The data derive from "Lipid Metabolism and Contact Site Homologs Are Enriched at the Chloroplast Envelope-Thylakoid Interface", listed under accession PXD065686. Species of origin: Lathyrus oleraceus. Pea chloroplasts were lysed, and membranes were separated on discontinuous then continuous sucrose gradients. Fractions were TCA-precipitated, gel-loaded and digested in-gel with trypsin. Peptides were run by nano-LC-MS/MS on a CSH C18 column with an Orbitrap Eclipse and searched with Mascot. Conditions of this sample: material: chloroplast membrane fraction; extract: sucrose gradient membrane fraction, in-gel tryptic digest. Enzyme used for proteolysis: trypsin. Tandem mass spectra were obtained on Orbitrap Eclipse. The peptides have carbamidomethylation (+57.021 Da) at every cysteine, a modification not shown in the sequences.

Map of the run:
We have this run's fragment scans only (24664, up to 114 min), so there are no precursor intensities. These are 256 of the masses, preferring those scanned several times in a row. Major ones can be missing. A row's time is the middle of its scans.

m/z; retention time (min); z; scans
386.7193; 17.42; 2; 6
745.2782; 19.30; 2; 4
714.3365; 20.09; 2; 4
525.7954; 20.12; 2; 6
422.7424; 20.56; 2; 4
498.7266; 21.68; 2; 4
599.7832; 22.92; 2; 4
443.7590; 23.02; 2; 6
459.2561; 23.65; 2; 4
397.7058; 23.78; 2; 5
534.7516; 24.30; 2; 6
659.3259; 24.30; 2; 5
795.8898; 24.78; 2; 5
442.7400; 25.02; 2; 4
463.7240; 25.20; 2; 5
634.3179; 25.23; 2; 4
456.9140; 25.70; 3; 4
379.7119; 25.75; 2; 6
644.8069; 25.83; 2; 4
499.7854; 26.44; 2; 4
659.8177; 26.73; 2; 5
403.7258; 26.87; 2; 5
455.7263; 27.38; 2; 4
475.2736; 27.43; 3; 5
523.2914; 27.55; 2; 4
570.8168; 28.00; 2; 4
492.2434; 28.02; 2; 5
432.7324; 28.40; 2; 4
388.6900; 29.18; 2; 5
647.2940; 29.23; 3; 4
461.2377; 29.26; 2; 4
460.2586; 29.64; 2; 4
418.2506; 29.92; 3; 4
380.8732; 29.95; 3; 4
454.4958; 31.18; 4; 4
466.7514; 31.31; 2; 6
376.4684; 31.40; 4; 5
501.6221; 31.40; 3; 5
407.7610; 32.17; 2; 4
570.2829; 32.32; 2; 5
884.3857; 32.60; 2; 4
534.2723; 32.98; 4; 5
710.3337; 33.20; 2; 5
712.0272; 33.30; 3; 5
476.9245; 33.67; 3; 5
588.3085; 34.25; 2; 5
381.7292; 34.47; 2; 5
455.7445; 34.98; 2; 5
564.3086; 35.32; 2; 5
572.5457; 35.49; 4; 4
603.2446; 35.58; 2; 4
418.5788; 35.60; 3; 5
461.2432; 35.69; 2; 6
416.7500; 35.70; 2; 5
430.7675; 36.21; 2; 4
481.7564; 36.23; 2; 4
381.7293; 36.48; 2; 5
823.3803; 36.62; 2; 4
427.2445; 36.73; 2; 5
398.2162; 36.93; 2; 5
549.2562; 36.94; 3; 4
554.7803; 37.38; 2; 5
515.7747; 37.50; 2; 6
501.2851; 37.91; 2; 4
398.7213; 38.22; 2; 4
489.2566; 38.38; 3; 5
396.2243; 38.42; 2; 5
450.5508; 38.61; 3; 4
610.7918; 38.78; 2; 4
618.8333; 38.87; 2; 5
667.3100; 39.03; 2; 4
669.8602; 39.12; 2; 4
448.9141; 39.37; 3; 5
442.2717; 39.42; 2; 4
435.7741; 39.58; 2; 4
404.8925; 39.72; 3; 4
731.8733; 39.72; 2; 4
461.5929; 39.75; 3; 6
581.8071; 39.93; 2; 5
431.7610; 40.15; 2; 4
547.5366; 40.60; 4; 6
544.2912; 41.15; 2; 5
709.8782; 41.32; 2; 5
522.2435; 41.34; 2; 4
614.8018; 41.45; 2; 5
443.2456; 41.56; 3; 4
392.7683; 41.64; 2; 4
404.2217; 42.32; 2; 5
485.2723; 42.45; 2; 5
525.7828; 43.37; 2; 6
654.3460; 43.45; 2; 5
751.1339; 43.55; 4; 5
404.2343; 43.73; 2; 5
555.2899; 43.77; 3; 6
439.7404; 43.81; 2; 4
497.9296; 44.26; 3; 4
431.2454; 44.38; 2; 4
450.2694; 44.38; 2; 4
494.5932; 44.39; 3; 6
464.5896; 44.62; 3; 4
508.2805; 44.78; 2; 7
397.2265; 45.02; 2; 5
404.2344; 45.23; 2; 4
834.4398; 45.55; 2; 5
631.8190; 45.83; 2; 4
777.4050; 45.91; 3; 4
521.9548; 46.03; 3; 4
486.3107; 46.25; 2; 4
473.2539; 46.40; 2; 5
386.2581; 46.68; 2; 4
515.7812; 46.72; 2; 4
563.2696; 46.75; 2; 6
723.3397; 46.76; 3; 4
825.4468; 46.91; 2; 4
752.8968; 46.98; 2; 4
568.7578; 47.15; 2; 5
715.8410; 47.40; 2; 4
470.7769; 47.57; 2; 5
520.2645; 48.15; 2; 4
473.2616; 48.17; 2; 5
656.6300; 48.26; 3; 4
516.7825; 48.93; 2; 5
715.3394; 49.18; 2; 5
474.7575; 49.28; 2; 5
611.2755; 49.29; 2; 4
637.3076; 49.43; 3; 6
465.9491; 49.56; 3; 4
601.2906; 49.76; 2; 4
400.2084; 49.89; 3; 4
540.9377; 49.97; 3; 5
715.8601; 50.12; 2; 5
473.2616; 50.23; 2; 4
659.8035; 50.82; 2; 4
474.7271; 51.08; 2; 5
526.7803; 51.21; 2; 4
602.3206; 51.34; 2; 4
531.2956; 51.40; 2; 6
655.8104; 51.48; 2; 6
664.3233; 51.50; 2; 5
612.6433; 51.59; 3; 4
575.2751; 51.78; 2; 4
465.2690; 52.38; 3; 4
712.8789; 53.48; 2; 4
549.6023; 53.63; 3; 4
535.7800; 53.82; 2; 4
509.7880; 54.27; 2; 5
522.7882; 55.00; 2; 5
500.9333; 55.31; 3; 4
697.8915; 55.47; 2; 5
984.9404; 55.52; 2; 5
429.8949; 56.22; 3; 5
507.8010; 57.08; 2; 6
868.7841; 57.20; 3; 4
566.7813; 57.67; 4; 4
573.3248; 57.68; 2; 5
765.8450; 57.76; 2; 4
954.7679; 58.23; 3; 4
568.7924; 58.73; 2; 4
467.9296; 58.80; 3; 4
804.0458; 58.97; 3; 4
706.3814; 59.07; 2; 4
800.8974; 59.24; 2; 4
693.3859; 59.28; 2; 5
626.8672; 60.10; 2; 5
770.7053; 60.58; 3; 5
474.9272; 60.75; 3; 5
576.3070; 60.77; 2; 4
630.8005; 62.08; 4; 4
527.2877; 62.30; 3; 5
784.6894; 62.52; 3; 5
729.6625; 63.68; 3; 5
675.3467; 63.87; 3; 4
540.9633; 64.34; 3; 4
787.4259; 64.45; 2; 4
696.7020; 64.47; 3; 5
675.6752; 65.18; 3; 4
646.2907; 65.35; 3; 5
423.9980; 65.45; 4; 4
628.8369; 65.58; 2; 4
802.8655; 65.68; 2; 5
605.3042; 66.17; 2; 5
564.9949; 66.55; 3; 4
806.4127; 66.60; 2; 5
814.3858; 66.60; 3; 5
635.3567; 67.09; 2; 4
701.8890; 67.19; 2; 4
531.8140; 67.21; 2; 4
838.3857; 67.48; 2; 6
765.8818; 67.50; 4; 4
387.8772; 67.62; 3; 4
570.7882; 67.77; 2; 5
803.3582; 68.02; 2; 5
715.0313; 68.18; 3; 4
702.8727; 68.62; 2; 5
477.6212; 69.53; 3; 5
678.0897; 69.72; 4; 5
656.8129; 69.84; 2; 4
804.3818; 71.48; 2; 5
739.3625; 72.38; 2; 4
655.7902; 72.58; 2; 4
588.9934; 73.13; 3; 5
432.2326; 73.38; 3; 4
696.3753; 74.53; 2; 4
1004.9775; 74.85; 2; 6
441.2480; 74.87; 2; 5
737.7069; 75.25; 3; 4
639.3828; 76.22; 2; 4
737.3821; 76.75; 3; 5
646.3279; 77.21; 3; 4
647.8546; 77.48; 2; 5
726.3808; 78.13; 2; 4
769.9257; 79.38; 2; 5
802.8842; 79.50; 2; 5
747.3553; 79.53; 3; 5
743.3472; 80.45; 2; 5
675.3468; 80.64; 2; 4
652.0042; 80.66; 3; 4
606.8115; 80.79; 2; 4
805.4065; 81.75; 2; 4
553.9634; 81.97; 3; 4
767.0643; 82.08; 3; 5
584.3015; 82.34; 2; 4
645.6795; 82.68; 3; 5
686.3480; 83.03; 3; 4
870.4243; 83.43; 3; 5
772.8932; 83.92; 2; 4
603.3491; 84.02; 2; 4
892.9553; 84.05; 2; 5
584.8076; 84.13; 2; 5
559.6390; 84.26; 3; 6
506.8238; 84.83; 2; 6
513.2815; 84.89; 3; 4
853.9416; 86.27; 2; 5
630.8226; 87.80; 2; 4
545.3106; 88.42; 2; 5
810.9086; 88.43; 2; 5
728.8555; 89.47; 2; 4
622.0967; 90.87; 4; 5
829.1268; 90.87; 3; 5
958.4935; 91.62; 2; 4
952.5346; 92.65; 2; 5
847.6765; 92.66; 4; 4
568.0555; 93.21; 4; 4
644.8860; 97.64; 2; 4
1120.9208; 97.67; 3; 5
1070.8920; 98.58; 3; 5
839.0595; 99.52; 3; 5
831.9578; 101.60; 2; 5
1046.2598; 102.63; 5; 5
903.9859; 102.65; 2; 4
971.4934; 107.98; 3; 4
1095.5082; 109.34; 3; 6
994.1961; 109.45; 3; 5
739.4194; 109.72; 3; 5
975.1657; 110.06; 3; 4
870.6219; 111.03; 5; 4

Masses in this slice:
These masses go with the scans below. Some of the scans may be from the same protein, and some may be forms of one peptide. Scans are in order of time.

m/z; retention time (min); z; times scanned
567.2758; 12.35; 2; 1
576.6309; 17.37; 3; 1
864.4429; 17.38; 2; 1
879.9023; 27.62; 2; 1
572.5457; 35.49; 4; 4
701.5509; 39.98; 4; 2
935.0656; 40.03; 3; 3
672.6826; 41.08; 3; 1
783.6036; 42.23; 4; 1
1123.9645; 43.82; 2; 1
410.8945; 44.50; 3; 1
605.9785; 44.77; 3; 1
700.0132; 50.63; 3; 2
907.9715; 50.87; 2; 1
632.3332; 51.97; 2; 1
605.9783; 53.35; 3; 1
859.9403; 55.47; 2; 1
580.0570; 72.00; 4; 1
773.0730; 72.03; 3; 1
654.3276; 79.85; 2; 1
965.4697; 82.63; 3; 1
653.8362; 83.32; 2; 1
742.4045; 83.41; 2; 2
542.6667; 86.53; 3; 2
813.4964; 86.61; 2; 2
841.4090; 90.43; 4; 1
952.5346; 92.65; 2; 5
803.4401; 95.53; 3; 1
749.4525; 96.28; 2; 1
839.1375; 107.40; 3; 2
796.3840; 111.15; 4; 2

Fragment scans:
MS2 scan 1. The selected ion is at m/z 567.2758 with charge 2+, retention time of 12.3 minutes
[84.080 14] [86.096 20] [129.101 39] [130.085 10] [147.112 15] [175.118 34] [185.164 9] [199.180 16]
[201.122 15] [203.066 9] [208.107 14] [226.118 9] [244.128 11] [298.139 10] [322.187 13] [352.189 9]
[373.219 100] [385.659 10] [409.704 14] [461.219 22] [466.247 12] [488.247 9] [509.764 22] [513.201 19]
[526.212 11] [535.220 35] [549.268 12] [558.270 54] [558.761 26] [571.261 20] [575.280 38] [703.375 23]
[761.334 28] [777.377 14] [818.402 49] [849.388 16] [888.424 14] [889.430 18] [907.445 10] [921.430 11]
Top candidate: DSIDKSDPTR
Match confidence: 0.99
Peak annotations:
immonium K-NH3: 84.080
immonium L/I: 86.096
y1+: 175.118
internal SI: 201.122
b2+: 203.066
internal DK: 244.128
b3-H2O+: 298.139
y6++: 352.189
y3+: 373.219
y7++: 409.704
y8++: 466.247
y4+: 488.247
y9++: 509.764
prec-H2O++: 558.270
prec-NH3++: 558.761
y5+: 575.280
y6+: 703.375
b7+: 761.334
y7+: 818.402

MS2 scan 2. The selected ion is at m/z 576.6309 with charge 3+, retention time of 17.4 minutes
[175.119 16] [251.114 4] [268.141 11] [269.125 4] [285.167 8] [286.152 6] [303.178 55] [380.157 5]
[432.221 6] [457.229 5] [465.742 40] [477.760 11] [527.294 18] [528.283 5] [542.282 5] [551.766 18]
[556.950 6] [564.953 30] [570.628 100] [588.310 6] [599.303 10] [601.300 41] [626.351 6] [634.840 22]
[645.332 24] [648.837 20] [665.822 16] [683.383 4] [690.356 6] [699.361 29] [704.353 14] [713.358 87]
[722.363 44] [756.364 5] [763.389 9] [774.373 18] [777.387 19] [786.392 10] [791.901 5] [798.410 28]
Top candidate: QRLEVGDREGGVEQR
Match confidence: 0.99
Peak annotations:
y1+: 175.119
b2-NH3+: 268.141
b2+: 285.167
y2-NH3+: 286.152
y2+: 303.178
y3+: 432.221
y8-NH3++: 457.229
y8++: 465.742
b8++: 477.760
b4+: 527.294
b9++: 542.282
y10++: 551.766
prec-H2O+++: 570.628
y5+: 588.310
b11++: 599.303
y11++: 601.300
y6+: 645.332
b12++: 648.837
y12++: 665.822
b6+: 683.383
b13-H2O++: 704.353
b13++: 713.358
y13++: 722.363
y7-H2O+: 756.364
y7+: 774.373
b14++: 777.387
y14-NH3++: 791.901
b7+: 798.410

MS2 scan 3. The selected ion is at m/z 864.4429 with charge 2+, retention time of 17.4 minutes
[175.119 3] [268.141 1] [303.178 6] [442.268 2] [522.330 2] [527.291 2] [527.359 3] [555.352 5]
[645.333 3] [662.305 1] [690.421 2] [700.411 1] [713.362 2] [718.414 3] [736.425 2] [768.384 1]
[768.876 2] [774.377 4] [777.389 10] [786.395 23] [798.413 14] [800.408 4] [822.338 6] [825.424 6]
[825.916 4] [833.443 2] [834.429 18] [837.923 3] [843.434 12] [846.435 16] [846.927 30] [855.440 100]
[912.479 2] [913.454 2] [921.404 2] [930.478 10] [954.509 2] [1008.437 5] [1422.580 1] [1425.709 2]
The same neutral mass as scan 2, in a different charge state and at about the same time. Recurring here: scan 2's b4+, b7+, b13++, b14++, y1+, y2+, y6+ and y7+.
Top candidate: QRLEVGDREGGVEQR
Match confidence: 0.99
Peak annotations:
y1+: 175.119
b2-NH3+: 268.141
y2+: 303.178
b4+: 527.291
y6+: 645.333
b13++: 713.362
b14-H2O++: 768.384
b14-NH3++: 768.876
y7+: 774.377
b14++: 777.389
b7+: 798.413
y14++: 800.408
prec-H2O++: 855.440
y8-NH3+: 913.454
y8+: 930.478
b8+: 954.509
b13+: 1425.709

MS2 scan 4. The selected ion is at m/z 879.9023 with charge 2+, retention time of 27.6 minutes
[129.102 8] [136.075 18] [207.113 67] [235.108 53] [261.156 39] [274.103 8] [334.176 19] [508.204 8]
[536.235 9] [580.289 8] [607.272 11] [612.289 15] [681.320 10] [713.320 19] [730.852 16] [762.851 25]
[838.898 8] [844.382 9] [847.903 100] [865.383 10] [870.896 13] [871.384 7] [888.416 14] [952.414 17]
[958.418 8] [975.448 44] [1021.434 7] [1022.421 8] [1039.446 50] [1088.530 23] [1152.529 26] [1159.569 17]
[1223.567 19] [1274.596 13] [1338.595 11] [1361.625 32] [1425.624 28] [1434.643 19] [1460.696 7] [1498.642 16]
Top candidate: AYVSDALSSGRM[+15.9949]EDNK
Match confidence: 0.99
Peak annotations:
y1-H2O+: 129.102
immonium Y: 136.075
a2+: 207.113
b2+: 235.108
y2+: 261.156
internal SDA: 274.103
b3+: 334.176
b5+: 536.235
y11-CH4SO++: 580.289
b6+: 607.272
y11++: 612.289
y13-CH4SO++: 681.320
y13++: 713.320
y14-CH4SO++: 730.852
y14++: 762.851
y15++: 844.382
prec-CH4SO++: 847.903
y7+: 865.383
prec-H2O++: 870.896
prec-NH3++: 871.384
y8-CH4SO+: 888.416
y8+: 952.414
y9-CH4SO+: 975.448
y9-H2O+: 1021.434
y9-NH3+: 1022.421
y9+: 1039.446
y10-CH4SO+: 1088.530
y10+: 1152.529
y11-CH4SO+: 1159.569
y11+: 1223.567
y12-CH4SO+: 1274.596
y12+: 1338.595
y13-CH4SO+: 1361.625
y13+: 1425.624
b14-CH4SO+: 1434.643
y14-CH4SO+: 1460.696
b14+: 1498.642

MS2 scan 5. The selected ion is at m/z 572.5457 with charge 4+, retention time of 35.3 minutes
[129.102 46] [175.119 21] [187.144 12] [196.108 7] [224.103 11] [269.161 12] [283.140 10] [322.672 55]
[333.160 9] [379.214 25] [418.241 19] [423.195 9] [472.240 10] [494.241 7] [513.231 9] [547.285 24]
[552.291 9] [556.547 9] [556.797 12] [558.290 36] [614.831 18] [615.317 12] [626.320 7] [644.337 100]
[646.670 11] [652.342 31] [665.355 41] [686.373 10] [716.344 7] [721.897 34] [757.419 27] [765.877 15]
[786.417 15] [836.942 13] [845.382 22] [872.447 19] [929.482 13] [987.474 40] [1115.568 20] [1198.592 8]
Top candidate: M[+15.9949]GKPGQTEITLKDDLPEKDR
Match confidence: 0.99
Peak annotations:
y1+: 175.119
b3-CH4SO+: 269.161
internal PGQ: 283.140
y5++: 322.672
b3+: 333.160
y6++: 379.214
y3+: 418.241
b8++: 423.195
internal QTEI: 472.240
y8++: 494.241
internal PGQTE: 513.231
y4+: 547.285
prec-CH4SO++++: 556.547
prec-CH4SO++++ 13C: 556.797
y9++: 558.290
y10++: 614.831
internal PGQTEI: 626.320
y5+: 644.337
y17+++: 652.342
y11++: 665.355
b7+: 716.344
y12++: 721.897
y6+: 757.419
b14++: 765.877
y13++: 786.417
y14++: 836.942
b8+: 845.382
y7+: 872.447
y16++: 929.482
y8+: 987.474
y9+: 1115.568

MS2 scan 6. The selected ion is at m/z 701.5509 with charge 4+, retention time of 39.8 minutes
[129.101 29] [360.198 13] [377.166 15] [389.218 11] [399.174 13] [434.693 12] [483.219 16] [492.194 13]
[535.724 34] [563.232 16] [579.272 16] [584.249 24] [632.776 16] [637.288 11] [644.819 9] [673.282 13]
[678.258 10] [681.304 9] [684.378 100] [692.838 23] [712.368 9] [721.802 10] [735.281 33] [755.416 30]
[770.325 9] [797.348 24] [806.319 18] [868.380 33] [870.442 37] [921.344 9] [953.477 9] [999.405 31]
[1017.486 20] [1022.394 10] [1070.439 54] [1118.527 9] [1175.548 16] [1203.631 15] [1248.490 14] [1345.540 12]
Top candidate: SDPTRDPDDAPPPPPPETDAGDADKDD
Match confidence: 0.99
Peak annotations:
y3+: 377.166
internal PPPP: 389.218
y4+: 492.194
b10++: 535.724
y5+: 563.232
b11++: 584.249
b12++: 632.776
internal PPPETD: 637.288
y6+: 678.258
b13++: 681.304
y14++: 721.802
y7+: 735.281
y15++: 770.325
y8+: 806.319
y9+: 921.344
b9+: 999.405
y10+: 1022.394
b10+: 1070.439
y12+: 1248.490
y13+: 1345.540

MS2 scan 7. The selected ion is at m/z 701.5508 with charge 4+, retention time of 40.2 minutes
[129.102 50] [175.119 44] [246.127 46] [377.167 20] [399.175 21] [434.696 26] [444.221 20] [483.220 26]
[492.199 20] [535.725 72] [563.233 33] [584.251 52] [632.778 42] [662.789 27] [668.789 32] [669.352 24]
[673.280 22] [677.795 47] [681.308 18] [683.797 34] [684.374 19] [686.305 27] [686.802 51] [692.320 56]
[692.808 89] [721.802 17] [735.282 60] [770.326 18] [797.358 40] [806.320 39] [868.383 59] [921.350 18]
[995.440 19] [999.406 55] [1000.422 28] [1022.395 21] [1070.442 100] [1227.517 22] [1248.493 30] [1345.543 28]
Same precursor as scan 6 and at about the same time. Shared peaks include scan 6's y7+, y8+, y9+, y10+, y12+, y13+, y14++ and y15++.
Top candidate: SDPTRDPDDAPPPPPPETDAGDADKDD
Match confidence: 0.99
Peak annotations:
y3+: 377.167
y4+: 492.199
b10++: 535.725
y5+: 563.233
b11++: 584.251
b12++: 632.778
y13++: 673.280
b13++: 681.308
y14++: 721.802
y7+: 735.282
y15++: 770.326
y8+: 806.320
y9+: 921.350
b9+: 999.406
y10+: 1022.395
b10+: 1070.442
y12+: 1248.493
y13+: 1345.543

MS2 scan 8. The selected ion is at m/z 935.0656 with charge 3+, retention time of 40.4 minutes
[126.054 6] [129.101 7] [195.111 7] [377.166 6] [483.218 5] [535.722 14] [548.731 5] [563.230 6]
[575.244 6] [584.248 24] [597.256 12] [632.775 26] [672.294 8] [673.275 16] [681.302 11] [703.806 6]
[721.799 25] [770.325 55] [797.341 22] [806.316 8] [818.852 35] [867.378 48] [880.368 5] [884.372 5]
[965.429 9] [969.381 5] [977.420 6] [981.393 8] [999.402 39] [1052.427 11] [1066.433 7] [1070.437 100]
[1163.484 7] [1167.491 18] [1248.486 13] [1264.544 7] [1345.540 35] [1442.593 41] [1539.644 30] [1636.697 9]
The same neutral mass as scan 6, in a different charge state. Shared peaks include scan 6's b13++, y3+, y5+, y8+, y12+, y13+, y14++ and y15++.
Top candidate: SDPTRDPDDAPPPPPPETDAGDADKDD
Match confidence: 0.90
Peak annotations:
internal PP: 195.111
y3+: 377.166
b10++: 535.722
y5+: 563.230
b11-H2O++: 575.244
b11++: 584.248
b12++: 632.775
b6+: 672.294
y13++: 673.275
b13++: 681.302
y14++: 721.799
y15++: 770.325
y8+: 806.316
y16++: 818.852
y17++: 867.378
b8+: 884.372
b9-H2O+: 981.393
b9+: 999.402
b10-H2O+: 1052.427
b10+: 1070.437
b11+: 1167.491
y12+: 1248.486
b12+: 1264.544
y13+: 1345.540
y14+: 1442.593
y15+: 1539.644
y16+: 1636.697

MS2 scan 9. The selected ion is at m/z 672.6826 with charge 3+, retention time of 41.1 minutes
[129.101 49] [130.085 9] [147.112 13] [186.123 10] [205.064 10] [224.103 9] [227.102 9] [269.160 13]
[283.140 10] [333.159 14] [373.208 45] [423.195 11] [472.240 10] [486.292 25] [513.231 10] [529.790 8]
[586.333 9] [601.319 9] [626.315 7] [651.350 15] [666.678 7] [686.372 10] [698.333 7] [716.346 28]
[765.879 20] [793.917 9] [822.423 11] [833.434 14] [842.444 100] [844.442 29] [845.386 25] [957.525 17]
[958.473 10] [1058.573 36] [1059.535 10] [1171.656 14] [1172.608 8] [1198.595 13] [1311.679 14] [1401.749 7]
Against scan 5, the neutral mass is about 271.13 Da lighter. Shared peaks include scan 5's b3+, b7+, b8+, b8++ and b14++. Shifted by that mass: scan 5's y3+ to 147.112 (y1+ here), y5+ to 373.208 (y3+ here), y6+ to 486.292 (y4+ here), y7+ to 601.319 (y5+ here), y9+ to 844.442 (y7+ here).
Top candidate: M[+15.9949]GKPGQTEITLKDDLPEK
Match confidence: 0.99
Peak annotations:
y1-H2O+: 129.101
y1-NH3+: 130.085
y1+: 147.112
internal GK: 186.123
b2+: 205.064
internal PE: 227.102
b3-CH4SO+: 269.160
internal PGQ: 283.140
b3+: 333.159
y3+: 373.208
b8++: 423.195
internal QTEI: 472.240
y4+: 486.292
internal PGQTE: 513.231
y9++: 529.790
y10++: 586.333
y5+: 601.319
internal PGQTEI: 626.315
prec-CH4SO+++: 651.350
prec-H2O+++: 666.678
b7-H2O+: 698.333
b7+: 716.346
b14++: 765.879
y14++: 793.917
b15++: 822.423
y15-H2O++: 833.434
y15++: 842.444
y7+: 844.442
b8+: 845.386
y8+: 957.525
b9+: 958.473
y9+: 1058.573
y10+: 1171.656
b11+: 1172.608
y12+: 1401.749

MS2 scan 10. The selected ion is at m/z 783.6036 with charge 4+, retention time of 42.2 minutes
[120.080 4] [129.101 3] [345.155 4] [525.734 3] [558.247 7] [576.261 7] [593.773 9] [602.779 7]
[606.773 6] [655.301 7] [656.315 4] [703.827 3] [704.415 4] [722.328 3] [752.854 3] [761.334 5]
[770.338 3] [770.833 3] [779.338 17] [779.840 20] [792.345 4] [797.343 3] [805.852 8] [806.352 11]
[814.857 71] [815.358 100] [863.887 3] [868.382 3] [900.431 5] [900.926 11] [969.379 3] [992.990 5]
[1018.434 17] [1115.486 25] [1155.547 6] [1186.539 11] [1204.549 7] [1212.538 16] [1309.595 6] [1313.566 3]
Top candidate: DSIDKSDPTRDPDDAPPPPPPETDAGDADK
Match confidence: 0.90
Peak annotations:
y1-H2O+: 129.101
y11++: 558.247
y6+: 576.261
y12++: 606.773
y13++: 655.301
y14++: 703.827
b7+: 761.334
b14-H2O++: 770.338
b14-H2O++ 13C: 770.833
b14++: 779.338
b14++ 13C: 779.840
y8+: 792.345
b15-H2O++: 805.852
b15-H2O++ 13C: 806.352
b15++: 814.857
b15++ 13C: 815.358
y10+: 1018.434
y11+: 1115.486
y12+: 1212.538
y13+: 1309.595

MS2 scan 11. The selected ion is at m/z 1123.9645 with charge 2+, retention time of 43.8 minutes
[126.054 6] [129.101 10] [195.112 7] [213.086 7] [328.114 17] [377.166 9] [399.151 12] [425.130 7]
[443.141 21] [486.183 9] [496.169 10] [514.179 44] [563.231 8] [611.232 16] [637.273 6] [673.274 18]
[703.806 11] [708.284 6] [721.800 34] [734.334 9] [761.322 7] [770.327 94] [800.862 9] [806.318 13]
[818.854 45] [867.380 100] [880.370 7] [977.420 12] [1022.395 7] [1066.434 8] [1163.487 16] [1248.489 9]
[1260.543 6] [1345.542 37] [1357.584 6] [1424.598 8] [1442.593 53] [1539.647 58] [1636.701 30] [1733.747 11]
Relative to scan 7, the neutral mass is about 556.26 Da lighter. Shared peaks include scan 7's y5+, y8+, y10+, y12+, y13+, y13++, y14++ and y15++. Moved by the same mass: that scan's b9+ to 443.141 (b4+ here), b10+ to 514.179 (b5+ here).
Top candidate: DPDDAPPPPPPETDAGDADKDD
Match confidence: 0.99
Peak annotations:
internal PP: 195.112
b2+: 213.086
b3+: 328.114
y3+: 377.166
internal PDDA: 399.151
b4-H2O+: 425.130
b4+: 443.141
a5+: 486.183
b5-H2O+: 496.169
b5+: 514.179
y5+: 563.231
b6+: 611.232
y13++: 673.274
b7+: 708.284
y14++: 721.800
y15-H2O++: 761.322
y15++: 770.327
y8+: 806.318
y16++: 818.854
y17++: 867.380
y10+: 1022.395
y12+: 1248.489
y13+: 1345.542
y14+: 1442.593
y15+: 1539.647
y16+: 1636.701
y17+: 1733.747

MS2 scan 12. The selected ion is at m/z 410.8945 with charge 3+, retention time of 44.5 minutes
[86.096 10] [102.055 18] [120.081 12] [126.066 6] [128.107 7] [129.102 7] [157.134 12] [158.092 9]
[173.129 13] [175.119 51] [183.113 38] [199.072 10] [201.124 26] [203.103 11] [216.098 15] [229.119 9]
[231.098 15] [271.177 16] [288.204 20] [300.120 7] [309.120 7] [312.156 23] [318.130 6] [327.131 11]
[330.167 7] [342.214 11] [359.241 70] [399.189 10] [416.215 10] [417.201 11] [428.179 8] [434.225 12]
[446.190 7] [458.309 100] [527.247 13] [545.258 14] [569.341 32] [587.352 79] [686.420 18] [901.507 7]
Top candidate: VTESQVEVAIR
Match confidence: 0.99
Peak annotations:
immonium L/I: 86.096
immonium E: 102.055
y1-NH3+: 158.092
a2+: 173.129
y1+: 175.119
b2-H2O+: 183.113
b2+: 201.124
internal TE-CO: 203.103
internal SQ: 216.098
internal VE: 229.119
internal TE: 231.098
y2-NH3+: 271.177
y2+: 288.204
internal TES-H2O: 300.120
b3-H2O+: 312.156
internal TES: 318.130
b3+: 330.167
y3-NH3+: 342.214
y3+: 359.241
b4-H2O+: 399.189
b4+: 417.201
internal TESQ: 446.190
y4+: 458.309
b5-H2O+: 527.247
b5+: 545.258
y5-H2O+: 569.341
y5+: 587.352
y6+: 686.420
y8+: 901.507

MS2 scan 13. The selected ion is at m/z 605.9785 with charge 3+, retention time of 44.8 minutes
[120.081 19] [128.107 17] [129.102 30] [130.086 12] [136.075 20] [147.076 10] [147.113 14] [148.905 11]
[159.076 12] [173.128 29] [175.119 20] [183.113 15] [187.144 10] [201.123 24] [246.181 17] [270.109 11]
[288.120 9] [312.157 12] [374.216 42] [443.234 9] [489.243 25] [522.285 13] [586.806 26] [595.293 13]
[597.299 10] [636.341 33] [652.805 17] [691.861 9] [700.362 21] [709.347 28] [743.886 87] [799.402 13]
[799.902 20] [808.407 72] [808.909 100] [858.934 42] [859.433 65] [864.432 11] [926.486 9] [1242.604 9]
Top candidate: VTESQVEVAIRDN[+0.9840]AQR
Match confidence: 0.95
Peak annotations:
a2+: 173.128
y1+: 175.119
b2-H2O+: 183.113
b2+: 201.123
b3-H2O+: 312.157
y3+: 374.216
y4+: 489.243
y9++: 522.285
y10++: 586.806
y11++: 636.341
y12-NH3++: 691.861
y13++: 743.886
y14-H2O++: 799.402
y14-H2O++ 13C: 799.902
y14++: 808.407
y14++ 13C: 808.909
y15++: 858.934
y15++ 13C: 859.433
y8-H2O+: 926.486

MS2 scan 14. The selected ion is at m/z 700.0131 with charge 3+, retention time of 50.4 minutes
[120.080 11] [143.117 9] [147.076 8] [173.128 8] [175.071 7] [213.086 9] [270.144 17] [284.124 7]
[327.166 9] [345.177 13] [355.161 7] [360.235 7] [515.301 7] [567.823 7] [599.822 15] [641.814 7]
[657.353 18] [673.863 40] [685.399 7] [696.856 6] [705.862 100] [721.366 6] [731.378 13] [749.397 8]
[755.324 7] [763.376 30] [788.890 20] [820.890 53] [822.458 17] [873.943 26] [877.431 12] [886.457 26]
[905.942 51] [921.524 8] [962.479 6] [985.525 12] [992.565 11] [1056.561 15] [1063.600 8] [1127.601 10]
Top candidate: SSLGLDDPDAAAVHM[+15.9949]EIGRK
Match confidence: 0.99
Peak annotations:
a2+: 147.076
b2+: 175.071
internal DP: 213.086
b3-H2O+: 270.144
internal PDA: 284.124
b4-H2O+: 327.166
b4+: 345.177
internal PDAA: 355.161
y3+: 360.235
y11-CH4SO++: 567.823
y11++: 599.822
y13-CH4SO++: 673.863
y6-CH4SO+: 685.399
y13-H2O++: 696.856
y13++: 705.862
y14-CH4SO++: 731.378
y6+: 749.397
y14++: 763.376
y15-CH4SO++: 788.890
y15++: 820.890
y7-CH4SO+: 822.458
y17-CH4SO++: 873.943
y16++: 877.431
y7+: 886.457
y17++: 905.942
y8-CH4SO+: 921.524
y18++: 962.479
y8+: 985.525
y9-CH4SO+: 992.565
y9+: 1056.561
y10-CH4SO+: 1063.600
y10+: 1127.601

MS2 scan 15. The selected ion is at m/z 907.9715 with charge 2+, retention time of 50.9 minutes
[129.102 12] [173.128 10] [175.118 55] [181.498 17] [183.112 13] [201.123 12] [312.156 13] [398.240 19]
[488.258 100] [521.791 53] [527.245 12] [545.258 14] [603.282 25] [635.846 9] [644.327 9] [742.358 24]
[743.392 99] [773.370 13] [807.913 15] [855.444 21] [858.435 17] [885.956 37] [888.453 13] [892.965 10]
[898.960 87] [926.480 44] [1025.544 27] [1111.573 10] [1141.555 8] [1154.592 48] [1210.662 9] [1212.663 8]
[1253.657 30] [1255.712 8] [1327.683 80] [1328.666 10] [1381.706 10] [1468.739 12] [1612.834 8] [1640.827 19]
Against scan 13, the neutral mass is about 0.99 Da lighter. Shared peaks include scan 13's b2+ and y1+. Moved by the same mass, divided by the ion's charge: that scan's y4+ to 488.258, y9++ to 521.791, y11++ to 635.846, y13++ to 743.392, y14++ to 807.913.
Top candidate: VTESQVEVAIRDNAQR
Match confidence: 0.99
Peak annotations:
a2+: 173.128
y1+: 175.118
b2-H2O+: 183.112
b2+: 201.123
b3-H2O+: 312.156
y4+: 488.258
y9++: 521.791
b5-H2O+: 527.245
b5+: 545.258
y5+: 603.282
y11++: 635.846
b6+: 644.327
y6-NH3+: 742.358
y13++: 743.392
b7+: 773.370
y14++: 807.913
y7-NH3+: 855.444
y15++: 858.435
prec-H2O++: 898.960
y8-NH3+: 926.480
y9-NH3+: 1025.544
y10-NH3+: 1154.592
b11+: 1212.663
y11-NH3+: 1253.657
b12+: 1327.683
y12-NH3+: 1381.706
y13-NH3+: 1468.739
a15+: 1612.834
b15+: 1640.827

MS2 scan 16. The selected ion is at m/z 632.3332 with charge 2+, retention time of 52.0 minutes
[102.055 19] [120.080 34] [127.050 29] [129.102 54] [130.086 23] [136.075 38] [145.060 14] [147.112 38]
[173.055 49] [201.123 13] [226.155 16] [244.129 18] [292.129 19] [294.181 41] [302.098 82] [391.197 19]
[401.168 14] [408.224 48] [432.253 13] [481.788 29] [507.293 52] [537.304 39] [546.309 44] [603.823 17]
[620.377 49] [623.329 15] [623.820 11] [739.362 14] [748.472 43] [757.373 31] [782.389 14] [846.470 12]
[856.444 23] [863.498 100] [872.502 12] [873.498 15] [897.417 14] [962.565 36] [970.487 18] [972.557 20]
Top candidate: GDEVDKIVNFK
Match confidence: 0.99
Peak annotations:
immonium E: 102.055
immonium F: 120.080
y1-H2O+: 129.102
y1-NH3+: 130.086
a2+: 145.060
y1+: 147.112
b2+: 173.055
internal DK: 244.129
y2+: 294.181
b3+: 302.098
y3-NH3+: 391.197
b4+: 401.168
y3+: 408.224
y7++: 432.253
y8++: 481.788
y4+: 507.293
y9-H2O++: 537.304
y9++: 546.309
y10++: 603.823
y5+: 620.377
prec-H2O++: 623.329
prec-NH3++: 623.820
b7-H2O+: 739.362
y6+: 748.472
b7+: 757.373
y7-NH3+: 846.470
b8+: 856.444
y7+: 863.498
y8+: 962.565
b9+: 970.487

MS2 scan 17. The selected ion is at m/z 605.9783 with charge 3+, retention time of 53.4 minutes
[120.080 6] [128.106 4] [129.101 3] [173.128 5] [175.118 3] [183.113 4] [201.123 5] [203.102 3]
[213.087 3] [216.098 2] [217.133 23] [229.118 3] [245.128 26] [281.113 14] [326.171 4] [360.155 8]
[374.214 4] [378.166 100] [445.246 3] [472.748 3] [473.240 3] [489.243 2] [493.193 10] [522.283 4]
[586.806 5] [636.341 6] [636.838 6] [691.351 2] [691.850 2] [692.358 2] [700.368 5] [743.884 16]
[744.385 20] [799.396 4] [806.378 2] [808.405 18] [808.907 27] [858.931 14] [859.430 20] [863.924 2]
The same precursor as scan 13, but 9 min later. The peaks in common include that scan's y3+, y4+, y9++, y10++, y11++, y13++, y14++ and y15++.
Top candidate: VTESQVEVAIRDN[+0.9840]AQR
Match confidence: 0.95
Peak annotations:
a2+: 173.128
y1+: 175.118
b2-H2O+: 183.113
b2+: 201.123
y4++: 245.128
y3+: 374.214
y8++: 472.748
y4+: 489.243
y9++: 522.283
y10++: 586.806
y11++: 636.341
y11++ 13C: 636.838
y12-NH3++: 691.850
y12-NH3++ 13C: 692.358
y12++: 700.368
y13++: 743.884
y13++ 13C: 744.385
y14-H2O++: 799.396
y14++: 808.405
y14++ 13C: 808.907
y15++: 858.931
y15++ 13C: 859.430

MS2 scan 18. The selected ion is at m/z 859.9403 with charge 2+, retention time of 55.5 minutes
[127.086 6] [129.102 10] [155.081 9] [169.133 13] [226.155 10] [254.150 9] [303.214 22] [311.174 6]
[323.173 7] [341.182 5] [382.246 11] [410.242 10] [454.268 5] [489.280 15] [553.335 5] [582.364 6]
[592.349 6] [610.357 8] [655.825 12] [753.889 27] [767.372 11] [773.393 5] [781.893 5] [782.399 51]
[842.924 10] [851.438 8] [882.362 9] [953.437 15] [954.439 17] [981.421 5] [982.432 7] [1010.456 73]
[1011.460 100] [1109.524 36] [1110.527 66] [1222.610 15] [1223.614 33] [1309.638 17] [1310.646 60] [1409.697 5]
Top candidate: GVGPVSLVGGEYDADRK
Match confidence: 0.99
Peak annotations:
a2+: 129.102
internal VGP: 254.150
y2+: 303.214
b4+: 311.174
internal GPVS: 341.182
a5+: 382.246
b5+: 410.242
y4+: 489.280
internal PVSLVG: 553.335
a7+: 582.364
b7-H2O+: 592.349
b7+: 610.357
y6+: 767.372
y15++: 781.893
y8+: 953.437
y8+ 13C: 954.439
y9+: 1010.456
y10+: 1109.524
y11+: 1222.610
y12+: 1309.638

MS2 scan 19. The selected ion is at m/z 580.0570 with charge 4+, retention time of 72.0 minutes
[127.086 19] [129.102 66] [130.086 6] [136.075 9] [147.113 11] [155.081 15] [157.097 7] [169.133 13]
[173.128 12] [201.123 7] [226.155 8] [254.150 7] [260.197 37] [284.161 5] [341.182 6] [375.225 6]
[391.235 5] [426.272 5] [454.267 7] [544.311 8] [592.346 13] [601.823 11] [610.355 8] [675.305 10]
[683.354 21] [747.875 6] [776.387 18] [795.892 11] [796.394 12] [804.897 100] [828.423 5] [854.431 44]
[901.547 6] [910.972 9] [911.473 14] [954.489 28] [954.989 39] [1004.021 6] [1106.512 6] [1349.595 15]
Top candidate: GVGPVSLVGGEYDADRKIEDLK
Match confidence: 0.99
Peak annotations:
internal GP-CO: 127.086
a2+: 129.102
y1-NH3+: 130.086
immonium Y: 136.075
y1+: 147.113
internal GP: 155.081
b2+: 157.097
internal SL-CO: 173.128
internal SL: 201.123
internal VGP: 254.150
y2+: 260.197
internal PVS: 284.161
internal GPVS: 341.182
y3+: 375.225
y9++: 544.311
b7-H2O+: 592.346
y10++: 601.823
b7+: 610.355
y11++: 683.354
y12++: 747.875
y13++: 776.387
y14-H2O++: 795.892
y14-H2O++ 13C: 796.394
y14++: 804.897
y15++: 854.431
y7+: 901.547
y16++: 910.972
y16++ 13C: 911.473
y17++: 954.489
y17++ 13C: 954.989
y18++: 1004.021

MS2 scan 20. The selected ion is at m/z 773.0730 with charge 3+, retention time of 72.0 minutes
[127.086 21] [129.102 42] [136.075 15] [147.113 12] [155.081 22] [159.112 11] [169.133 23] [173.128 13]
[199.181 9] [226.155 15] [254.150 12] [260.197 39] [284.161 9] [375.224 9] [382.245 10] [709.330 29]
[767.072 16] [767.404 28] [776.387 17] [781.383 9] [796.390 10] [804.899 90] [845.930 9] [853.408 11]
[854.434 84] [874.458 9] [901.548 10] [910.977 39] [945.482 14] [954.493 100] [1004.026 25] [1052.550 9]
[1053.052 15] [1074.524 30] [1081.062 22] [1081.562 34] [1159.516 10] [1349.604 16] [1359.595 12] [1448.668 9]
The same neutral mass as scan 19, at another charge and at about the same time. Recurring here: scan 19's y3+, y7+, y13++, y14++, y15++, y16++, y17++ and y18++.
Top candidate: GVGPVSLVGGEYDADRKIEDLK
Match confidence: 0.99
Peak annotations:
internal GP-CO: 127.086
a2+: 129.102
immonium Y: 136.075
y1+: 147.113
internal GP: 155.081
internal VGP: 254.150
y2+: 260.197
internal PVS: 284.161
y3+: 375.224
prec-H2O+++: 767.072
prec-NH3+++: 767.404
y13++: 776.387
y14-NH3++: 796.390
y14++: 804.899
y15++: 854.434
y7+: 901.548
y16++: 910.977
y17-H2O++: 945.482
y17++: 954.493
y18++: 1004.026
y19++: 1052.550
y19++ 13C: 1053.052
y20++: 1081.062
y20++ 13C: 1081.562

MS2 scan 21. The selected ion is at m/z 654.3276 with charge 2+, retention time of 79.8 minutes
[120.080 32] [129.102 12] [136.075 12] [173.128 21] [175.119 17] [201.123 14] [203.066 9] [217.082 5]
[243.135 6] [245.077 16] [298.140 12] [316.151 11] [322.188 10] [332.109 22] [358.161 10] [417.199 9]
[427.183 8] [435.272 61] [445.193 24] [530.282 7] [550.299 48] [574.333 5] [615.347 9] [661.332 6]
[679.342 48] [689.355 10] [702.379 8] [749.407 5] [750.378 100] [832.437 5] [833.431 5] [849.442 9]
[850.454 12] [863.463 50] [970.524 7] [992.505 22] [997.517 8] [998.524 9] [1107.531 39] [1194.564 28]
Top candidate: LSDELAEN[+0.9840]LFR
Match confidence: 0.99
Peak annotations:
immonium F: 120.080
a2+: 173.128
y1+: 175.119
b2+: 201.123
internal SD: 203.066
internal DE-CO: 217.082
internal EL: 243.135
internal DE: 245.077
b3-H2O+: 298.140
b3+: 316.151
y2+: 322.188
internal SDE: 332.109
internal DEL: 358.161
a4+: 417.199
b4-H2O+: 427.183
y3+: 435.272
b4+: 445.193
y4+: 550.299
y5-H2O+: 661.332
y5+: 679.342
y6+: 750.378
y7+: 863.463
y8+: 992.505
y9+: 1107.531
y10+: 1194.564

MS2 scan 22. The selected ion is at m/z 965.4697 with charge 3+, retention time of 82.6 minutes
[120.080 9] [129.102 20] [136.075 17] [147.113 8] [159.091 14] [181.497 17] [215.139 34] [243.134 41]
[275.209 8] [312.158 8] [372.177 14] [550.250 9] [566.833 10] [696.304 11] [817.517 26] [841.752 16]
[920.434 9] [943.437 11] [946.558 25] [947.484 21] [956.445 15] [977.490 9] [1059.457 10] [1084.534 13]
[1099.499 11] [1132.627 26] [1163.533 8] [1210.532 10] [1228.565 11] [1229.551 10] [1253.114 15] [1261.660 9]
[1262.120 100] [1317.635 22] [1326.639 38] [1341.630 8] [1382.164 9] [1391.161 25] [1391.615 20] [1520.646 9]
Top candidate: IEEPEEIRESEEYEWESLQTLKK
Match confidence: 0.99
Peak annotations:
y1-H2O+: 129.102
immonium Y: 136.075
y1+: 147.113
immonium W: 159.091
a2+: 215.139
b2+: 243.134
y2+: 275.209
b3+: 372.177
y7+: 817.517
y20+++: 841.752
y8+: 946.558
y17++: 1084.534
y9+: 1132.627
y20-H2O++: 1253.114
y10+: 1261.660
y20++: 1262.120
y21-H2O++: 1317.635
y21++: 1326.639
b11+: 1341.630
y22-H2O++: 1382.164
y22++: 1391.161

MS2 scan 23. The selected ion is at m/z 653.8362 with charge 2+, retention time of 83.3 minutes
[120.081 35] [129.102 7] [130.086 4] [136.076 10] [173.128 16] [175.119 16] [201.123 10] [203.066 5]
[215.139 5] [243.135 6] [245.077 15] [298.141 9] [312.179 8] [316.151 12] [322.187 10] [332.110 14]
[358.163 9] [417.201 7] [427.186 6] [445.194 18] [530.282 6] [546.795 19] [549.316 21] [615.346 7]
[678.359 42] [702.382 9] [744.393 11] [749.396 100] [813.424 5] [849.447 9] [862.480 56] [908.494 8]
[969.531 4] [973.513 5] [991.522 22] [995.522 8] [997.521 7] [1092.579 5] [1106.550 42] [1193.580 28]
Against scan 21, the neutral mass is about 0.98 Da lighter. The peaks in common include that scan's b2+, b3+, b4+, y1+ and y2+. Moved by the same mass: that scan's y4+ to 549.316, y5+ to 678.359, y6+ to 749.396, y7+ to 862.480, y8+ to 991.522.
Top candidate: LSDELAENLFR
Match confidence: 0.99
Peak annotations:
immonium F: 120.081
a2+: 173.128
y1+: 175.119
b2+: 201.123
internal SD: 203.066
internal EL-CO: 215.139
internal EL: 243.135
internal DE: 245.077
b3-H2O+: 298.141
b3+: 316.151
y2+: 322.187
internal SDE: 332.110
internal DEL: 358.163
a4+: 417.201
b4-H2O+: 427.186
b4+: 445.194
y4+: 549.316
y5+: 678.359
y6+: 749.396
y7+: 862.480
y8-H2O+: 973.513
y8+: 991.522
y9+: 1106.550
y10+: 1193.580

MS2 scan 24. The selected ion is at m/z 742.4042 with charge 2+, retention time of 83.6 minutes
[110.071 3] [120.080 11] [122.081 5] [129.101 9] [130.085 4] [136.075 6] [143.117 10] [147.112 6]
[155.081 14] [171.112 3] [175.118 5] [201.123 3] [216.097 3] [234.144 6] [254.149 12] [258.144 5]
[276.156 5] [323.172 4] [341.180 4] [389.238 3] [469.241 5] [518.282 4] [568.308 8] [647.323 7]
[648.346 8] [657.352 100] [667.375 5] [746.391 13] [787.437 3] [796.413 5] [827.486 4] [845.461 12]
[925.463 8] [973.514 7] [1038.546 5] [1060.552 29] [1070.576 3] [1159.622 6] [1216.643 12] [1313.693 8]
Top candidate: AVPGVSQVVEEIEK
Match confidence: 0.99
Peak annotations:
y1-H2O+: 129.101
y1-NH3+: 130.085
a2+: 143.117
y1+: 147.112
internal PG: 155.081
b2+: 171.112
internal SQ: 216.097
internal VPG: 254.149
y2-H2O+: 258.144
y2+: 276.156
internal PGVS: 341.180
y3+: 389.238
internal PGVSQ: 469.241
y4+: 518.282
internal PGVSQV: 568.308
y5+: 647.323
y12-H2O++: 648.346
y12++: 657.352
y6+: 746.391
y7+: 845.461
y8+: 973.514
y9+: 1060.552
y10+: 1159.622
y11+: 1216.643
y12+: 1313.693

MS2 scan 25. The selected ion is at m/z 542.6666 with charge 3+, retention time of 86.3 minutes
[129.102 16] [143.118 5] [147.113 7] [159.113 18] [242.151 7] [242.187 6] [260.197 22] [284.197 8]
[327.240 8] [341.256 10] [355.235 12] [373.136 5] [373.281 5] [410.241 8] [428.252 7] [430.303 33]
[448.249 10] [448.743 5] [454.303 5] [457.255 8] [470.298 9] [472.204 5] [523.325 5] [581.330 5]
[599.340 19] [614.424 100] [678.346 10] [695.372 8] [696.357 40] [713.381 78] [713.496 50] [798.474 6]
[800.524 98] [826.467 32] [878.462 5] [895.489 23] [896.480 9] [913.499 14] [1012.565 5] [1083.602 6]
Top candidate: KLVEENISVALGILK
Match confidence: 0.99
Peak annotations:
y1-H2O+: 129.102
y1+: 147.113
internal ALG: 242.151
b2+: 242.187
y2+: 260.197
internal VAL: 284.197
b3+: 341.256
internal ALGI: 355.235
internal EEN: 373.136
y3+: 373.281
y4+: 430.303
b8-H2O++: 448.249
b8-NH3++: 448.743
b8++: 457.255
b4+: 470.298
internal VEEN: 472.204
b5-H2O+: 581.330
b5+: 599.340
y6+: 614.424
b6-H2O+: 695.372
b6-NH3+: 696.357
b6+: 713.381
y7+: 713.496
a7+: 798.474
y8+: 800.524
b7+: 826.467
b8-H2O+: 895.489
b8-NH3+: 896.480
b8+: 913.499
b9+: 1012.565
b10+: 1083.602

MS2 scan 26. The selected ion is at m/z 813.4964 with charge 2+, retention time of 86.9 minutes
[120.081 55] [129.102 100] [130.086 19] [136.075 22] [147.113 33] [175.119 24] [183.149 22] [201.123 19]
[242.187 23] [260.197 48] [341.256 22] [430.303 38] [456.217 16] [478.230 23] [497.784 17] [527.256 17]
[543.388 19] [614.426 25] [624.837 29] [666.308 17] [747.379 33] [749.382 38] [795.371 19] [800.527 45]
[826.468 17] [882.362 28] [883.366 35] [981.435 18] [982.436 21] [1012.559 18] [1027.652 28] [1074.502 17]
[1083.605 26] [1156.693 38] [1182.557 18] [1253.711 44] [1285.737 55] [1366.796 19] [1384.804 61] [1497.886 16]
The same neutral mass as scan 25, in a different charge state. Shared peaks include that scan's b7+, b9+, b10+, y1+, y2+, y4+, y6+ and y8+.
Top candidate: KLVEENISVALGILK
Match confidence: 0.99
Peak annotations:
y1-H2O+: 129.102
y1-NH3+: 130.086
y1+: 147.113
internal IS: 201.123
b2+: 242.187
y2+: 260.197
b3+: 341.256
y4+: 430.303
b9-H2O++: 497.784
y5+: 543.388
y6+: 614.426
y8+: 800.527
b7+: 826.468
b9+: 1012.559
y10+: 1027.652
b10+: 1083.605
y11+: 1156.693
b12+: 1253.711
y12+: 1285.737
b13+: 1366.796
y13+: 1384.804
y14+: 1497.886

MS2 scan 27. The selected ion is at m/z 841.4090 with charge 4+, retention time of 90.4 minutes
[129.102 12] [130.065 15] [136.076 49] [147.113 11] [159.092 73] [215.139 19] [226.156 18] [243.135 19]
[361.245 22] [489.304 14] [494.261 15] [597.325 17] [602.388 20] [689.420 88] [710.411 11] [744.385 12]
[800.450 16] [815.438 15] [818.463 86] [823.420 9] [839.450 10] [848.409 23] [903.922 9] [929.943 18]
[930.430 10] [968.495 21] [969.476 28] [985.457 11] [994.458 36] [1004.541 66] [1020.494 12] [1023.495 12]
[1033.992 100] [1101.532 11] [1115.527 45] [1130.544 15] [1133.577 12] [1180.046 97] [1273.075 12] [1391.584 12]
Top candidate: IEEPKIEEPEEIRESEEYEWESLQTLK
Match confidence: 0.99
Peak annotations:
y1-H2O+: 129.102
immonium Y: 136.076
y1+: 147.113
immonium W: 159.092
a2+: 215.139
internal PK: 226.156
b2+: 243.135
y3+: 361.245
y4+: 489.304
y8-NH3++: 494.261
b5+: 597.325
y5+: 602.388
y6+: 689.420
b6+: 710.411
y7-H2O+: 800.450
y7+: 818.463
b7+: 839.450
b8+: 968.495
b16++: 969.476
y8+: 1004.541
y16++: 1020.494
b17++: 1033.992
b18++: 1115.527
y9+: 1133.577
b19++: 1180.046
b20++: 1273.075

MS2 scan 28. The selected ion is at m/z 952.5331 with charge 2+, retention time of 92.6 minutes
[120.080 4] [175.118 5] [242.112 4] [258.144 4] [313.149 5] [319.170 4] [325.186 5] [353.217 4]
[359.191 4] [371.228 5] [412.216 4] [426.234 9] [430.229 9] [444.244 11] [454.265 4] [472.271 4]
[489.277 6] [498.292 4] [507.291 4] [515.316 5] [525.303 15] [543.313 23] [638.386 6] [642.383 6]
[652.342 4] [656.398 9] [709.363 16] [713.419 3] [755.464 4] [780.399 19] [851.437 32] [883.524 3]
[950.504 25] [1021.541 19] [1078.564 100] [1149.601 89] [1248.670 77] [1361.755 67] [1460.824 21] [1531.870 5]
Top candidate: LATSAVIVAGAVAAGYGLGSR
Match confidence: 0.99
Peak annotations:
y1+: 175.118
internal SAV: 258.144
y3+: 319.170
internal TSAV: 359.191
internal SAVI: 371.228
b5-H2O+: 426.234
b5+: 444.244
y5+: 489.277
a6+: 515.316
b6-H2O+: 525.303
b6+: 543.313
b7-H2O+: 638.386
y6+: 652.342
b7+: 656.398
y7+: 709.363
b8+: 755.464
y8+: 780.399
y9+: 851.437
b10+: 883.524
y10+: 950.504
y11+: 1021.541
y12+: 1078.564
y13+: 1149.601
y14+: 1248.670
y15+: 1361.755
y16+: 1460.824
y17+: 1531.870

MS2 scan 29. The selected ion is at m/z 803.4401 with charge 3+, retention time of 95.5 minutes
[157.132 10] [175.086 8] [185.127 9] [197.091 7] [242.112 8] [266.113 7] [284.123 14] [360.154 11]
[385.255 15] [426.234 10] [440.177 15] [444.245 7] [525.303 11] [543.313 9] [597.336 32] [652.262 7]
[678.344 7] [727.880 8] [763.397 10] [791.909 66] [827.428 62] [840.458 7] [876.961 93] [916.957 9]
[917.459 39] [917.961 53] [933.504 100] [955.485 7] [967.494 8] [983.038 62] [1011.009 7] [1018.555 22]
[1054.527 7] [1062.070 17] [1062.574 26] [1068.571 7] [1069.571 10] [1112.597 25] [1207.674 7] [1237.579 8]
Top candidate: LATSAVIVAGAVAAGYGLGSRFGGSR
Match confidence: 0.90
Peak annotations:
a2+: 157.132
b2+: 185.127
b5-H2O+: 426.234
b5+: 444.245
b6-H2O+: 525.303
b6+: 543.313
y14++: 678.344
y15++: 727.880
y16++: 763.397
y17++: 791.909
y18++: 827.428
y19++: 876.961
y20++: 933.504
y21++: 983.038
y22++: 1018.555
y23++: 1062.070
y23++ 13C: 1062.574
y24++: 1112.597

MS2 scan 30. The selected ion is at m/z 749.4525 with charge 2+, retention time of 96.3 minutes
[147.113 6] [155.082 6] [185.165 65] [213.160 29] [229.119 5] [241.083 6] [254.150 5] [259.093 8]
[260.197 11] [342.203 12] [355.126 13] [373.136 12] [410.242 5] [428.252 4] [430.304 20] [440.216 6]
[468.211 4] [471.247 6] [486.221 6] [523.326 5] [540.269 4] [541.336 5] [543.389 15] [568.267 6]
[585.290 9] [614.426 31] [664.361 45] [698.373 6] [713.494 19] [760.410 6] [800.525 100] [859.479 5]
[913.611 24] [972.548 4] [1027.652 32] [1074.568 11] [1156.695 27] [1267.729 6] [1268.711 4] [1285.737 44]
Against scan 25, the neutral mass is about 128.09 Da lighter. Shared peaks include that scan's y1+, y2+, y4+, y6+, y7+ and y8+. Moved by the same mass: that scan's b4+ to 342.203 (b3+ here), b5+ to 471.247 (b4+ here), b6+ to 585.290 (b5+ here), b7+ to 698.373 (b6+ here).
Top candidate: LVEENISVALGILK
Match confidence: 0.90
Peak annotations:
y1+: 147.113
a2+: 185.165
b2+: 213.160
internal VE: 229.119
internal EE-H2O: 241.083
internal EE: 259.093
y2+: 260.197
b3+: 342.203
internal EEN-H2O: 355.126
internal EEN: 373.136
y4+: 430.304
b4+: 471.247
internal EENI: 486.221
y5+: 543.389
b5-NH3+: 568.267
b5+: 585.290
y6+: 614.426
b6+: 698.373
y7+: 713.494
y8+: 800.525
y9+: 913.611
y10+: 1027.652
y11+: 1156.695
y12-H2O+: 1267.729
y12-NH3+: 1268.711
y12+: 1285.737

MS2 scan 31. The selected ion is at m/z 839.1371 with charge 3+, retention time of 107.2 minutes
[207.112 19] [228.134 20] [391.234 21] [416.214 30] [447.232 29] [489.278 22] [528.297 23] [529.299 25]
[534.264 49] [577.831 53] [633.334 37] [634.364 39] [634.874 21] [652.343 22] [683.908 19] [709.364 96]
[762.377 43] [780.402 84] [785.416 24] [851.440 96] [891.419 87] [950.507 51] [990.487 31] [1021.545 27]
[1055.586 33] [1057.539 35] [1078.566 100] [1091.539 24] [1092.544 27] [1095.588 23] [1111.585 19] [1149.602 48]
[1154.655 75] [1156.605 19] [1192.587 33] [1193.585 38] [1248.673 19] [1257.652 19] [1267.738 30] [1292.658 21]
Relative to scan 28, this peptide measures about 611.34 Da heavier. Recurring here: scan 28's y7+, y8+, y9+, y10+, y11+, y12+, y13+ and y14+. Moved by the same mass: that scan's b5+ to 1055.586 (b11+ here), b6+ to 1154.655 (b12+ here), b7+ to 1267.738 (b13+ here).
Top candidate: LSSPARLATSAVIVAGAVAAGYGLGSR
Match confidence: 0.90
Peak annotations:
internal VAG: 228.134
y5+: 489.278
b11++: 528.297
b12++: 577.831
y6+: 652.343
b14++: 683.908
y7+: 709.364
y8+: 780.402
y9+: 851.440
y10+: 950.507
y11+: 1021.545
b11+: 1055.586
y12+: 1078.566
y13+: 1149.602
b12+: 1154.655
y14+: 1248.673
b13+: 1267.738

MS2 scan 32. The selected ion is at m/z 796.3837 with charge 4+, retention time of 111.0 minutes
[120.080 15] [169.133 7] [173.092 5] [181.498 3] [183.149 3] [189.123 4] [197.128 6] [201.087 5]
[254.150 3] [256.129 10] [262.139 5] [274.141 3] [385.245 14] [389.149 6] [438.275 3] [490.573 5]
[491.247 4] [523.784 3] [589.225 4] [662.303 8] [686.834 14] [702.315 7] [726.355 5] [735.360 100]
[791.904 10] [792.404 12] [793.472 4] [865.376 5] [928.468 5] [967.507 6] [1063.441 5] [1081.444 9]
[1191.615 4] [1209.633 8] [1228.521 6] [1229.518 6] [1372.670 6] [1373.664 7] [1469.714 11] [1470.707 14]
Top candidate: AEICDIYSEFVSSVIPPGGEELKGDEVDK
Match confidence: 0.90
Peak annotations:
immonium F: 120.080
a2+: 173.092
b2+: 201.087
internal VSS-H2O: 256.129
y2+: 262.139
internal VSS: 274.141
internal ICD: 389.149
y14+++: 490.573
b5+: 589.225
y6+: 662.303
y13++: 686.834
b6+: 702.315
y14-H2O++: 726.355
y14++: 735.360
y15++: 791.904
y15++ 13C: 792.404
b7+: 865.376
y18++: 928.468
b9-H2O+: 1063.441
b9+: 1081.444
b10+: 1228.521
b10+ 13C: 1229.518
y13+: 1372.670
y13+ 13C: 1373.664
y14+: 1469.714
y14+ 13C: 1470.707

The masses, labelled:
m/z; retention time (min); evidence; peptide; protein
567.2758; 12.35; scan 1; DSIDKSDPTR; OM14
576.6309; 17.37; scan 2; QRLEVGDREGGVEQR; TIC110
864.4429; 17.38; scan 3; QRLEVGDREGGVEQR; TIC110
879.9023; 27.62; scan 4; AYVSDALSSGRM[+15.9949]EDNK; TIC110
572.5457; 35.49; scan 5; M[+15.9949]GKPGQTEITLKDDLPEKDR; a variant or close relative of TIC110
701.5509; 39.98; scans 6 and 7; SDPTRDPDDAPPPPPPETDAGDADKDD; OM14
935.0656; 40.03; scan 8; SDPTRDPDDAPPPPPPETDAGDADKDD; OM14
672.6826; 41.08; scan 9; M[+15.9949]GKPGQTEITLKDDLPEK; a variant or close relative of TIC110
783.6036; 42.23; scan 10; DSIDKSDPTRDPDDAPPPPPPETDAGDADK; OM14
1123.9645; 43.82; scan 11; DPDDAPPPPPPETDAGDADKDD; OM14
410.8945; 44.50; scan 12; VTESQVEVAIR; TIC110
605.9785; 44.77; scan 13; VTESQVEVAIRDN[+0.9840]AQR; TIC110
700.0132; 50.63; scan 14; SSLGLDDPDAAAVHM[+15.9949]EIGRK; TIC110
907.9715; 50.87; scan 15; VTESQVEVAIRDNAQR; TIC110
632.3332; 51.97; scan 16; GDEVDKIVNFK; TIC110
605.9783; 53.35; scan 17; VTESQVEVAIRDN[+0.9840]AQR; TIC110
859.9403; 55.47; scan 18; GVGPVSLVGGEYDADRK; TIC110
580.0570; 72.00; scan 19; GVGPVSLVGGEYDADRKIEDLK; TIC110
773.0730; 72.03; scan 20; GVGPVSLVGGEYDADRKIEDLK; TIC110
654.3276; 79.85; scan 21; LSDELAEN[+0.9840]LFR; TIC110
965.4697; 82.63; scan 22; IEEPEEIRESEEYEWESLQTLKK; a variant or close relative of TIC110
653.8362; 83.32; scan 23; LSDELAENLFR; TIC110
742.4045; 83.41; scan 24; AVPGVSQVVEEIEK; TIC110
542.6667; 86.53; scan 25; KLVEENISVALGILK; TIC110
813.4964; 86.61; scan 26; KLVEENISVALGILK; TIC110
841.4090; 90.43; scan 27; IEEPKIEEPEEIRESEEYEWESLQTLK; a variant or close relative of TIC110
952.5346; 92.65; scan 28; LATSAVIVAGAVAAGYGLGSR; TIC110
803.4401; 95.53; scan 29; LATSAVIVAGAVAAGYGLGSRFGGSR; TIC110
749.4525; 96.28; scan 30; LVEENISVALGILK; TIC110
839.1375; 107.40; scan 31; LSSPARLATSAVIVAGAVAAGYGLGSR; TIC110
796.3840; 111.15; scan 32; AEICDIYSEFVSSVIPPGGEELKGDEVDK; TIC110

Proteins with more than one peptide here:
- Scans 1, 6, 7, 8, 10 and 11: 4 peptides of Outer envelope membrane protein (OM14, Q41041). These scans cover residues 34-65 of its 65 residues.
- Scans 2, 3, 4, 5, 9, 12, 13, 14, 15, 16, 17, 18, 19, 20, 21, 22, 23, 24, 25, 26, 27, 28, 29, 30, 31 and 32: 20 peptides of Protein TIC110, chloroplastic (TIC110, O24303) or of its close relatives.